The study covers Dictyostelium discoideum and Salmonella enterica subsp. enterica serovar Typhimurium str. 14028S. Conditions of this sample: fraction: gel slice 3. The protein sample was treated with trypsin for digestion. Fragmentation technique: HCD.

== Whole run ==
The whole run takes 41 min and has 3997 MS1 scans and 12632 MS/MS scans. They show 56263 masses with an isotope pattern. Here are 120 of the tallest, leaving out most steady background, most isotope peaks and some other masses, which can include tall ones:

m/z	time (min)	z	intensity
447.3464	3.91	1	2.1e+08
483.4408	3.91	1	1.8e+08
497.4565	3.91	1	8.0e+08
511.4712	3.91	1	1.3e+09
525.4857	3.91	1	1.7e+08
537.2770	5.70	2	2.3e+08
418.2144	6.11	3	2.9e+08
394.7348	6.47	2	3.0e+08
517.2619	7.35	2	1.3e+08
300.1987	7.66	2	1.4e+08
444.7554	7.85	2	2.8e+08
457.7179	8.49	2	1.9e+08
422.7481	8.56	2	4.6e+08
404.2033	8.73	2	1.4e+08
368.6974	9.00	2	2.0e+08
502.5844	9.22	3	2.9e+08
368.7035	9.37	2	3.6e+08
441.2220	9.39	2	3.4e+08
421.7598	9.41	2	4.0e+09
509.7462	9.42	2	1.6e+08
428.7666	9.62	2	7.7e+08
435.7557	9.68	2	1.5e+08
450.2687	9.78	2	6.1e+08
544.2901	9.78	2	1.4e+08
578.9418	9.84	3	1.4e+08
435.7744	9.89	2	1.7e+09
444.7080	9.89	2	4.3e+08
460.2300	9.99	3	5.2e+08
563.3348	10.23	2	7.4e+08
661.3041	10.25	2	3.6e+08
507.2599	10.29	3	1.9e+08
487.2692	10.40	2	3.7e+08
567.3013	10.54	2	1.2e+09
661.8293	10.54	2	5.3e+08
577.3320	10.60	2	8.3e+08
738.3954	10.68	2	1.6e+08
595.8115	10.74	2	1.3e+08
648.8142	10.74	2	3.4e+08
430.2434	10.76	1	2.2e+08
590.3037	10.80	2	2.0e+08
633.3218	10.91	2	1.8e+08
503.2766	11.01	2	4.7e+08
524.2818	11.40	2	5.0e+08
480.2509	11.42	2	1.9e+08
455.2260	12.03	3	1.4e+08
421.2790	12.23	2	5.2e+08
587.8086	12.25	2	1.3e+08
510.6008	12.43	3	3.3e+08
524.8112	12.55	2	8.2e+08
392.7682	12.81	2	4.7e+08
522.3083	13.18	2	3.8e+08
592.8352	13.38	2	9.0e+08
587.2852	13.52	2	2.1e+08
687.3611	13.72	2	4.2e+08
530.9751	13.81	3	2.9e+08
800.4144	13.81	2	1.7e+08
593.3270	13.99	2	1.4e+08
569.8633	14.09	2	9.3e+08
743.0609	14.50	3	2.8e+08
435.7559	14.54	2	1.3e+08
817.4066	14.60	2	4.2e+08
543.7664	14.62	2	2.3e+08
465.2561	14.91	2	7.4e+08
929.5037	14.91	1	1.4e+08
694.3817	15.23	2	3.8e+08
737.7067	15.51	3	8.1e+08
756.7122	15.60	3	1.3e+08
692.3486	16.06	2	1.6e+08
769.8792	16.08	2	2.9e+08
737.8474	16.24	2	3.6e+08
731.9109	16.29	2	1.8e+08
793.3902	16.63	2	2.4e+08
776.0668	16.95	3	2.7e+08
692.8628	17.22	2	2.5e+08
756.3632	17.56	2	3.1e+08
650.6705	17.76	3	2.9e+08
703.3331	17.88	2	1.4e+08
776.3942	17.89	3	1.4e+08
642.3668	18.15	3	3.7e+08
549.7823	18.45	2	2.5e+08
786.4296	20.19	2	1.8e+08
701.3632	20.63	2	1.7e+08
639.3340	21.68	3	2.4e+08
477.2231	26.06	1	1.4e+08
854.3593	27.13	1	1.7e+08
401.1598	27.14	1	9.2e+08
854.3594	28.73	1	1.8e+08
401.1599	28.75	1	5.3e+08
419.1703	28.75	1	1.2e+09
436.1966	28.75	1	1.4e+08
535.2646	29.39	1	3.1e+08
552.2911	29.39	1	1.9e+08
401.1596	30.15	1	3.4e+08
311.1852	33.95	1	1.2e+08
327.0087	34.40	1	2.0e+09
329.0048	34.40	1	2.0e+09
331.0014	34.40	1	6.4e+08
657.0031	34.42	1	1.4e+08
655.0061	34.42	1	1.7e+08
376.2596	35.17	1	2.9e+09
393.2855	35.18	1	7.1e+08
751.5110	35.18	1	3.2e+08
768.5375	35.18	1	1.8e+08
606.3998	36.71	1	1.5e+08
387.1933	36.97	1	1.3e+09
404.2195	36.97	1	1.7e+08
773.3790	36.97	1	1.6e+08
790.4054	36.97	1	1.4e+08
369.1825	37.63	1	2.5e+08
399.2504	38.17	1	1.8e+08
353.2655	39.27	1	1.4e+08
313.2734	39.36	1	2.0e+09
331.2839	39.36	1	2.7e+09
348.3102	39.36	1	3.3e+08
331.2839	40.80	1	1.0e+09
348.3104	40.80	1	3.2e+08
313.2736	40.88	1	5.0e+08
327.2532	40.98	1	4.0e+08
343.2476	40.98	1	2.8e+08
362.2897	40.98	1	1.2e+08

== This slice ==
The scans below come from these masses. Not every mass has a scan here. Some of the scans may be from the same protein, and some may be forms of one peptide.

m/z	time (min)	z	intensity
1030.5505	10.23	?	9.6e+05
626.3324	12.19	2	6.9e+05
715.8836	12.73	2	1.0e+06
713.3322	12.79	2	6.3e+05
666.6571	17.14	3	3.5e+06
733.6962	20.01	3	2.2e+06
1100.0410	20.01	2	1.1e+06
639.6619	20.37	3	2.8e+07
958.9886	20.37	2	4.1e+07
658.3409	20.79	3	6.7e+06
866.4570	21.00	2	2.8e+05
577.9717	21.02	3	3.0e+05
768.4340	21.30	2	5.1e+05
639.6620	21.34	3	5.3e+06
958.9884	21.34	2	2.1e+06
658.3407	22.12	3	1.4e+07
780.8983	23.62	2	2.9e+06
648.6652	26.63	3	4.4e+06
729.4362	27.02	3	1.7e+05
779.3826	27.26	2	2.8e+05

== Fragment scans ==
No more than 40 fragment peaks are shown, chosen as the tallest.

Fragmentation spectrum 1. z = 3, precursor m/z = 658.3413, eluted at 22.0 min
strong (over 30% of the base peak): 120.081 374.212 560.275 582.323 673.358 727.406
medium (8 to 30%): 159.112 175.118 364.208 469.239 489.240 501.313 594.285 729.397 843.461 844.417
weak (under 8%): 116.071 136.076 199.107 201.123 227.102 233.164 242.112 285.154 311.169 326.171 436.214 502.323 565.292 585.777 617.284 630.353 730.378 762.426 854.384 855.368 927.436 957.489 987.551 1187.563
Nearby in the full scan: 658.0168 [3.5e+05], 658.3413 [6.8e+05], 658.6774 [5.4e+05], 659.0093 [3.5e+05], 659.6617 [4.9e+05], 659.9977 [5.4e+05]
Candidate: (cam)-SPLNLFDTANGLIADAQR [70%]; other [30%]
Protein: Major vault protein beta (mvpB, P54659), if the peptide is right
Labelled peaks:
| m/z | ion |
|---|---|
| 120.08 | immonium F |
| 175.12 | y1 |
| 242.11 | b2 |
| 285.15 | internal NGL |
| 374.21 | y3 |
| 469.24 | b4 |
| 489.24 | y4 |
| 560.28 | y5 |
| 565.29 | y11 2+ |
| 582.32 | b5 |
| 673.36 | y6 |
| 729.40 | b6 |
| 843.46 | y8 |
| 844.42 | b7 |
| 1187.56 | b11 |

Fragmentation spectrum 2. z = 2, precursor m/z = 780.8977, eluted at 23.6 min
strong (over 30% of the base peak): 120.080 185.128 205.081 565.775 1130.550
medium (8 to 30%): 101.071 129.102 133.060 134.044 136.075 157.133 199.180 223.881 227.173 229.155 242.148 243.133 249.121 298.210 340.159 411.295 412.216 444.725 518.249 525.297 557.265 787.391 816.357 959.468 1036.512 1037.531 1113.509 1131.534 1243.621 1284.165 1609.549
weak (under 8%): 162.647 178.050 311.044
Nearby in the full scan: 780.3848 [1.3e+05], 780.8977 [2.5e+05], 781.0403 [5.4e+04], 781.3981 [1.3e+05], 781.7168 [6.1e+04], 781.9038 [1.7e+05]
Candidate: SPLNLFDTANGLIAD [99%]
Protein: Major vault protein beta (mvpB, P54659)
Labelled peaks:
| m/z | ion |
|---|---|
| 120.08 | immonium F |
| 134.04 | y1 |
| 205.08 | y2 |
| 298.21 | internal LIA |
| 412.22 | b4 |
| 525.30 | b5 |
| 787.39 | b7 |
| 959.47 | b9 |
| 1113.51 | b11-NH3 |
| 1130.55 | b11 |
| 1243.62 | b12 |

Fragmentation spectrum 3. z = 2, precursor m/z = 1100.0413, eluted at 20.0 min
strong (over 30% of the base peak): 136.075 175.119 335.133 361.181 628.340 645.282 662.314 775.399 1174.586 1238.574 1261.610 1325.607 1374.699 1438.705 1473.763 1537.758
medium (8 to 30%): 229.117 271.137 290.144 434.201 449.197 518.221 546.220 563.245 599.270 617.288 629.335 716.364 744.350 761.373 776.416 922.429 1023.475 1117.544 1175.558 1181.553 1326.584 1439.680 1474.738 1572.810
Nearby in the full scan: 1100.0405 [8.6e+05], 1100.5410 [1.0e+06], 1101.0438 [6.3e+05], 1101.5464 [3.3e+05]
Candidate: DLYGNVVLSGGTTM(ox)FPGIADR [99%]
Protein: Major actin (act1, P07830) (or a close relative)
Labelled peaks:
| m/z | ion |
|---|---|
| 136.08 | immonium Y |
| 175.12 | y1 |
| 229.12 | b2 |
| 271.14 | internal GNV |
| 290.14 | y2 |
| 335.13 | internal YGN |
| 361.18 | y3 |
| 434.20 | internal YGNV |
| 449.20 | b4 |
| 546.22 | b5-NH3 |
| 563.25 | b5 |
| 628.34 | y6 |
| 645.28 | b6-NH3 |
| 662.31 | b6 |
| 744.35 | b7-NH3 |
| 761.37 | b7 |
| 775.40 | y7 |
| 922.43 | y8 |
| 1023.48 | y9 |
| 1181.55 | y11 |
| 1238.57 | y12 |
| 1261.61 | y13-CH4SO |
| 1325.61 | y13 |
| 1374.70 | y14-CH4SO |
| 1438.71 | y14 |
| 1473.76 | y15-CH4SO |
| 1537.76 | y15 |

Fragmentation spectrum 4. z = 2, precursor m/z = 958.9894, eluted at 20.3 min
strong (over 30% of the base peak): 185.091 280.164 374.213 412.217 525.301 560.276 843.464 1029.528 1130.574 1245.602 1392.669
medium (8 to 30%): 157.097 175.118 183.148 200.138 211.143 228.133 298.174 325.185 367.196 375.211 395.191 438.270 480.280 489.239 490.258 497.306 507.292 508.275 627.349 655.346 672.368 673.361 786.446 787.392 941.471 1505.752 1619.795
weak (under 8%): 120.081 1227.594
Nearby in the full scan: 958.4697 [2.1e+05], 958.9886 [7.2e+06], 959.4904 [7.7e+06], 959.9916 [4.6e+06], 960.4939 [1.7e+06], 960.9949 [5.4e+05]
Against scan 2, this peptide measures about 356.18 Da heavier. The peaks in common include scan 2's b4, b5 and b7.
Candidate: SPLNLFDTAN(deam)GLIADAQR [99%]
Protein: Major vault protein beta (mvpB, P54659)
Labelled peaks:
| m/z | ion |
|---|---|
| 120.08 | immonium F |
| 157.10 | a2 |
| 175.12 | y1 |
| 183.15 | internal PL-CO |
| 185.09 | b2 |
| 200.14 | internal LN-CO |
| 211.14 | internal PL |
| 228.13 | internal LN |
| 280.16 | b3-H2O |
| 298.17 | b3 |
| 325.19 | internal PLN |
| 374.21 | y3 |
| 395.19 | b4-NH3 |
| 412.22 | b4 |
| 438.27 | internal PLNL |
| 489.24 | y4 |
| 497.31 | a5 |
| 507.29 | b5-H2O |
| 508.28 | b5-NH3 |
| 525.30 | b5 |
| 560.28 | y5 |
| 655.35 | b6-NH3 |
| 672.37 | b6 |
| 673.36 | y6 |
| 786.45 | y7 |
| 787.39 | b7 |
| 843.46 | y8 |
| 941.47 | b9-H2O |
| 1029.53 | y10 |
| 1130.57 | y11 |
| 1227.59 | b12-NH3 |
| 1245.60 | y12 |
| 1392.67 | y13 |
| 1505.75 | y14 |
| 1619.80 | y15 |

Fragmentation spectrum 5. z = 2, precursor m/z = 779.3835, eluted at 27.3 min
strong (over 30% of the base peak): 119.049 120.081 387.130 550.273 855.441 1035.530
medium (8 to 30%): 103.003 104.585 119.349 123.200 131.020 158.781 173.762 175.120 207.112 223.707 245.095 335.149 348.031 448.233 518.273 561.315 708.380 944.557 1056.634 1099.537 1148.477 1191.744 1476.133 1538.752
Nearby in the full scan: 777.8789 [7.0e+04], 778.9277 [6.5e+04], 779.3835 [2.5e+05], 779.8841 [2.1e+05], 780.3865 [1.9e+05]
Candidate: (pyro)-QIFSPM(ox)FFLLC(cam)R [99%]
Protein: Probable cycloartenol-C-24-methyltransferase 1 (smt1, Q54I98)
Labelled peaks:
| m/z | ion |
|---|---|
| 120.08 | immonium F |
| 175.12 | y1 |
| 207.11 | b2-H2O |
| 245.10 | internal PM(ox) |
| 335.15 | y2 |
| 448.23 | y3 |
| 518.27 | y8-CH4SO 2+ |
| 550.27 | y8 2+ |
| 561.32 | y4 |
| 708.38 | y5 |
| 855.44 | y6 |
| 1099.54 | y8 |

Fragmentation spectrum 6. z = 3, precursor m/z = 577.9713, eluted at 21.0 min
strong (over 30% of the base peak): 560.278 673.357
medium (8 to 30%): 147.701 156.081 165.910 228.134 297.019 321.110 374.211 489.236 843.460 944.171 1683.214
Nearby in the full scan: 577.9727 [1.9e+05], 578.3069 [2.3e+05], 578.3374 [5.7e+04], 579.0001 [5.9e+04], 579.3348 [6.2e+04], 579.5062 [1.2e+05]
Compared with scan 4, the neutral mass is about 185.07 Da lighter. Shared peaks include scan 4's y3, y4, y5, y6 and y8.
Candidate: LNLFDTANGLIADAQR [90%]
Protein: Major vault protein beta (mvpB, P54659)
Labelled peaks:
| m/z | ion |
|---|---|
| 228.13 | b2 |
| 374.21 | y3 |
| 489.24 | y4 |
| 560.28 | y5 |
| 673.36 | y6 |
| 843.46 | y8 |

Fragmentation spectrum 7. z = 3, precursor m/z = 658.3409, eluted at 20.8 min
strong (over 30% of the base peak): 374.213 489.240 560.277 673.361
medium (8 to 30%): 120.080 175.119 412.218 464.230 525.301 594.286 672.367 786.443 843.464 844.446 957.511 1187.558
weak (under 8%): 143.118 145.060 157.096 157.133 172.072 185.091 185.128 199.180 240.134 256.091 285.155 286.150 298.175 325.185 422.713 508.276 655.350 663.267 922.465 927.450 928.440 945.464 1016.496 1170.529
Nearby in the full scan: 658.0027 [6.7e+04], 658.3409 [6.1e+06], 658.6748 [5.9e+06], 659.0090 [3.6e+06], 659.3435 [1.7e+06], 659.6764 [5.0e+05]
Relative to scan 4, this peptide measures about 56.04 Da heavier. The peaks in common include that scan's b6, y1, y3, y4, y5, y6, y7 and y8.
Candidate: SPLNLFD(cam)TANGLIADAQR [75%]; other [25%]
Protein: Major vault protein beta (mvpB, P54659), if the peptide is right
Labelled peaks:
| m/z | ion |
|---|---|
| 120.08 | immonium F |
| 157.10 | a2 |
| 157.13 | internal IA-CO |
| 172.07 | internal NG |
| 175.12 | y1 |
| 185.09 | b2 |
| 185.13 | internal IA |
| 285.16 | internal NGL |
| 286.15 | y2-NH3 |
| 298.18 | b3 |
| 325.19 | internal PLN |
| 374.21 | y3 |
| 412.22 | b4 |
| 489.24 | y4 |
| 508.28 | b5-NH3 |
| 525.30 | b5 |
| 560.28 | y5 |
| 672.37 | b6 |
| 673.36 | y6 |
| 786.44 | y7 |
| 843.46 | y8 |
| 927.45 | b8-H2O |
| 928.44 | b8-NH3 |
| 945.46 | b8 |
| 957.51 | y9 |
| 1016.50 | b9 |
| 1170.53 | b11-NH3 |
| 1187.56 | b11 |

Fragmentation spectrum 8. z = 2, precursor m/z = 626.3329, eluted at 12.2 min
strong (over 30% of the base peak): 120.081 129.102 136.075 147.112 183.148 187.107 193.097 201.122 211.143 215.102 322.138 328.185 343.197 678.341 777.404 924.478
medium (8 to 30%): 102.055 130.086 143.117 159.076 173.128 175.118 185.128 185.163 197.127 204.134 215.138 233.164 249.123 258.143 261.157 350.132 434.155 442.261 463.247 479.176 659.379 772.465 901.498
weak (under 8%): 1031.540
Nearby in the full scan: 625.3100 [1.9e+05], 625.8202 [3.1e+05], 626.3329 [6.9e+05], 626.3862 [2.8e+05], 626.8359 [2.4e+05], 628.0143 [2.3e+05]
Candidate: DVLFVSQTGTGK [99%]
Protein: RNA helicase (DDB_G0269986, Q55CN3)
Labelled peaks:
| m/z | ion |
|---|---|
| 120.08 | immonium F |
| 129.10 | y1-H2O |
| 130.09 | y1-NH3 |
| 147.11 | y1 |
| 187.11 | a2 |
| 204.13 | y2 |
| 215.10 | b2 |
| 328.19 | b3 |
| 463.25 | y5 |
| 678.34 | y7 |
| 777.40 | y8 |
| 924.48 | y9 |

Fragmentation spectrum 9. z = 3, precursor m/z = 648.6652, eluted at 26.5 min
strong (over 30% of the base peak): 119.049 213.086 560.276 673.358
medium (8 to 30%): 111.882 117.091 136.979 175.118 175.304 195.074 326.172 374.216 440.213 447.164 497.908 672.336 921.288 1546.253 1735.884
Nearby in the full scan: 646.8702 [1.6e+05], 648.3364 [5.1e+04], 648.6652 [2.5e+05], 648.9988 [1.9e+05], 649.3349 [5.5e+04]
Candidate: (fo)-SPLNLFDTANGLIADAQR [35%]; S(fo)PLNLFDTANGLIADAQR [5%]; other [60%]
The fragments leave the site open.
Protein: Major vault protein beta (mvpB, P54659), if the peptide is right
Labelled peaks for the first candidate:
| m/z | ion |
|---|---|
| 175.12 | y1 |
| 195.07 | b2-H2O |
| 213.09 | b2 |
| 326.17 | b3 |
| 374.22 | y3 |
| 440.21 | b4 |
| 560.28 | y5 |
| 673.36 | y6 |

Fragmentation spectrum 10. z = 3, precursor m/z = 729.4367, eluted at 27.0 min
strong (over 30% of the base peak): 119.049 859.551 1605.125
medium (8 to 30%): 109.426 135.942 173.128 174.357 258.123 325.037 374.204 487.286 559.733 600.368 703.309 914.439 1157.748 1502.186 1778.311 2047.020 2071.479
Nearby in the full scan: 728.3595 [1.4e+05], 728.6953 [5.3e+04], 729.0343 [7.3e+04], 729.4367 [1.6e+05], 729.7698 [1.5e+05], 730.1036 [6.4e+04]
Candidate: no peptide assigned

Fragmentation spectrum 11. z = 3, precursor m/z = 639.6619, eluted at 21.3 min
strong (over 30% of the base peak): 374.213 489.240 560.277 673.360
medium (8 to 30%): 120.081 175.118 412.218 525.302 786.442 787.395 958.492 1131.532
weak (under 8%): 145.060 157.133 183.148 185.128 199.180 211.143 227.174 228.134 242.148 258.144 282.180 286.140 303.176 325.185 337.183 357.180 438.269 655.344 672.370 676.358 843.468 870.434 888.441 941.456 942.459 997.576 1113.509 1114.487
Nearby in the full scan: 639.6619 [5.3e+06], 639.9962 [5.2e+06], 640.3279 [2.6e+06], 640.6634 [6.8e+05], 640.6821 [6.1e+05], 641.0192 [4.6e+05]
The same neutral mass as scan 4, at another charge. The peaks in common include scan 4's b7, y1, y3, y4, y5, y6, y7 and y8.
Candidate: SPLNLFDTAN(deam)GLIADAQR [99%]
Protein: Major vault protein beta (mvpB, P54659)
Labelled peaks:
| m/z | ion |
|---|---|
| 120.08 | immonium F |
| 157.13 | internal IA-CO |
| 175.12 | y1 |
| 183.15 | internal PL-CO |
| 185.13 | internal IA |
| 199.18 | internal LI-CO |
| 211.14 | internal PL |
| 227.17 | internal LI |
| 228.13 | internal LN |
| 286.14 | internal N(deam)GL |
| 303.18 | y2 |
| 325.19 | internal PLN |
| 337.18 | y6 2+ |
| 374.21 | y3 |
| 412.22 | b4 |
| 438.27 | internal PLNL |
| 489.24 | y4 |
| 525.30 | b5 |
| 560.28 | y5 |
| 655.34 | b6-NH3 |
| 672.37 | b6 |
| 673.36 | y6 |
| 786.44 | y7 |
| 787.40 | b7 |
| 843.47 | y8 |
| 870.43 | b8-H2O |
| 888.44 | b8 |
| 942.46 | b9-NH3 |
| 958.49 | y9 |
| 1113.51 | b11-H2O |
| 1131.53 | b11 |

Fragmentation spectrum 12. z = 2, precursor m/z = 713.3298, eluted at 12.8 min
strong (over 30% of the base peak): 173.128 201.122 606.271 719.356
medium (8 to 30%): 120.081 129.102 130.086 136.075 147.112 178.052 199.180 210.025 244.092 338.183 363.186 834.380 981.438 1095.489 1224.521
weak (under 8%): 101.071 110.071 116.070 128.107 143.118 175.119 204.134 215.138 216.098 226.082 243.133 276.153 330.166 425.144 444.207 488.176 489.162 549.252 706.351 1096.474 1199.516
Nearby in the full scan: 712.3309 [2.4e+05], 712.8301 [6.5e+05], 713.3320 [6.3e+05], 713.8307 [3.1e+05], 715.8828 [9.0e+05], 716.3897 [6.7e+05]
Candidate: SLENFDIGGESEK isolated at M+1 [99%]
Protein: Fumarate hydratase, mitochondrial (fumH, Q54VA2)
Labelled peaks:
| m/z | ion |
|---|---|
| 120.08 | immonium F |
| 129.10 | y1-H2O |
| 130.09 | y1-NH3 |
| 147.11 | y1 |
| 173.13 | a2 |
| 201.12 | b2 |
| 215.14 | internal LE-CO |
| 216.10 | internal EN-CO |
| 226.08 | internal EN-H2O |
| 243.13 | internal LE |
| 244.09 | internal EN |
| 276.15 | y2 |
| 330.17 | b3 |
| 363.19 | y3 |
| 444.21 | b4 |
| 549.25 | y5 |
| 606.27 | y6 |
| 719.36 | y7 |
| 834.38 | y8 |
| 981.44 | y9 |
| 1095.49 | y10 |
| 1224.52 | y11 |

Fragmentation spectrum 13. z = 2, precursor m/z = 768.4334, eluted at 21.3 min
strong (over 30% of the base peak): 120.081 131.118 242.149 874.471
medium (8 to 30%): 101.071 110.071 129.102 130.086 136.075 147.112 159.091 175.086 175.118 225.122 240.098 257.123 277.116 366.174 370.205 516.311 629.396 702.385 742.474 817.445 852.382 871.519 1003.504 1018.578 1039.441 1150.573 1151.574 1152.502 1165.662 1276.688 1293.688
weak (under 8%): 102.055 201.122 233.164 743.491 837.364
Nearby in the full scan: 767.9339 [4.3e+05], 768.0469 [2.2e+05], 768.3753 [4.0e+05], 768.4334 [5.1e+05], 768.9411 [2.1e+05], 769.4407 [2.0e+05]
Candidate: IQQFFEILQQIK isolated at M+1 [99%]
Protein: PH domain-containing protein (DDB_G0272765, Q86L43)
Labelled peaks:
| m/z | ion |
|---|---|
| 101.07 | immonium Q |
| 102.06 | immonium E |
| 120.08 | immonium F |
| 129.10 | y1-H2O |
| 130.09 | y1-NH3 |
| 147.11 | y1 |
| 225.12 | b2-NH3 |
| 242.15 | b2 |
| 257.12 | internal QQ |
| 277.12 | internal FE |
| 370.21 | b3 |
| 516.31 | y4 |
| 629.40 | y5 |
| 702.39 | y11-H2O 2+ |
| 742.47 | y6 |
| 871.52 | y7 |
| 1018.58 | y8 |
| 1165.66 | y9 |
| 1276.69 | y10-NH3 |

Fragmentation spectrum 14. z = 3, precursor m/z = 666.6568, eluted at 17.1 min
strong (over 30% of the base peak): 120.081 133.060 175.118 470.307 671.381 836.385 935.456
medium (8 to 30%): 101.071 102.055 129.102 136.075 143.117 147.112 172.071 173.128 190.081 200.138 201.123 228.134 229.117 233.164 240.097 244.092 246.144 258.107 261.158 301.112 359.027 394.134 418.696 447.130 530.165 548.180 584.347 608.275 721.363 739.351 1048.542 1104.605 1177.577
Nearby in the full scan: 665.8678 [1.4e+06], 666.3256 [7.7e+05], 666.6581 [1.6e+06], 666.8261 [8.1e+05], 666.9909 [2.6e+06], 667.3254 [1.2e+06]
Candidate: no peptide assigned

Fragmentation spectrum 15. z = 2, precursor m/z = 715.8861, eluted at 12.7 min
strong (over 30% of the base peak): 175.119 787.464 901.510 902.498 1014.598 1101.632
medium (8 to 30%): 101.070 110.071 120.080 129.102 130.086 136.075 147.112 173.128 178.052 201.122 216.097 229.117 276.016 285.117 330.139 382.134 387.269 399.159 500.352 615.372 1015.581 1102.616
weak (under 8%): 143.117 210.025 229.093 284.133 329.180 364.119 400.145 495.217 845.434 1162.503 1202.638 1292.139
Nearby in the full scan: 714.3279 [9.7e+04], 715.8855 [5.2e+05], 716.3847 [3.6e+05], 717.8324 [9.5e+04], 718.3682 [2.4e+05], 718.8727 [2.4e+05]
Candidate: GGNTSINATDIIVR [99%]
Protein: PH domain-containing protein (DDB_G0272765, Q86L43)
Labelled peaks:
| m/z | ion |
|---|---|
| 173.13 | internal SI-CO |
| 175.12 | y1 |
| 201.12 | internal SI |
| 216.10 | internal NT |
| 229.09 | b3 |
| 229.12 | internal DI |
| 330.14 | b4 |
| 387.27 | y3 |
| 399.16 | b5-H2O |
| 400.15 | b5-NH3 |
| 500.35 | y4 |
| 615.37 | y5 |
| 787.46 | y7 |
| 901.51 | y8 |
| 1014.60 | y9 |
| 1101.63 | y10 |

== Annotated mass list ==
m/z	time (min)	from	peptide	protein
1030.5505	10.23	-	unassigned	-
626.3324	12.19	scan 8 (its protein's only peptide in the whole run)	DVLFVSQTGTGK	RNA helicase (Q55CN3) (rests on one peptide)
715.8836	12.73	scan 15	GGNTSINATDIIVR	PH domain-containing protein (Q86L43)
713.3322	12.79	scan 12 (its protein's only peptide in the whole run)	SLENFDIGGESEK isolated at M+1	fumH (rests on one peptide)
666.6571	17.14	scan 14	unassigned	-
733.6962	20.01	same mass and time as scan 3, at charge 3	DLYGNVVLSGGTTM(ox)FPGIADR	act1 (or a close relative)
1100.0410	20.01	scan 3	DLYGNVVLSGGTTM(ox)FPGIADR	act1 (or a close relative)
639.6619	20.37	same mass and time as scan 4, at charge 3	SPLNLFDTAN(deam)GLIADAQR	mvpB
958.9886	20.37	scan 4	SPLNLFDTAN(deam)GLIADAQR	mvpB
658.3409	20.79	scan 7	SPLNLFD(cam)TANGLIADAQR (uncertain)	mvpB, if the peptide is right
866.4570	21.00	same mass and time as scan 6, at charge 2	LNLFDTANGLIADAQR	mvpB
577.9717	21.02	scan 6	LNLFDTANGLIADAQR	mvpB
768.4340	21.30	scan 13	IQQFFEILQQIK isolated at M+1	PH domain-containing protein (Q86L43)
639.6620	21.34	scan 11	SPLNLFDTAN(deam)GLIADAQR	mvpB
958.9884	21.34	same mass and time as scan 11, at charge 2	SPLNLFDTAN(deam)GLIADAQR	mvpB
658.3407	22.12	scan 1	(cam)-SPLNLFDTANGLIADAQR (uncertain)	mvpB, if the peptide is right
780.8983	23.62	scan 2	SPLNLFDTANGLIAD	mvpB
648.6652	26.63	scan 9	(fo)-SPLNLFDTANGLIADAQR (only a guess)	mvpB, if the peptide is right
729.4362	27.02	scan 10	unassigned	-
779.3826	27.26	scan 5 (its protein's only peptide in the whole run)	(pyro)-QIFSPM(ox)FFLLC(cam)R	smt1 (rests on one peptide)

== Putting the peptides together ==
- Scans 2, 4, 6 and 11: 3 peptides of Major vault protein beta (mvpB, P54659). These scans cover residues 823-840 of its 846 residues. Scans 1, 7 and 9 may belong here too.
- Scans 13 and 15: 2 peptides of PH domain-containing protein (DDB_G0272765, Q86L43). These scans cover residues 473-486 and 823-834 of its 1709 residues.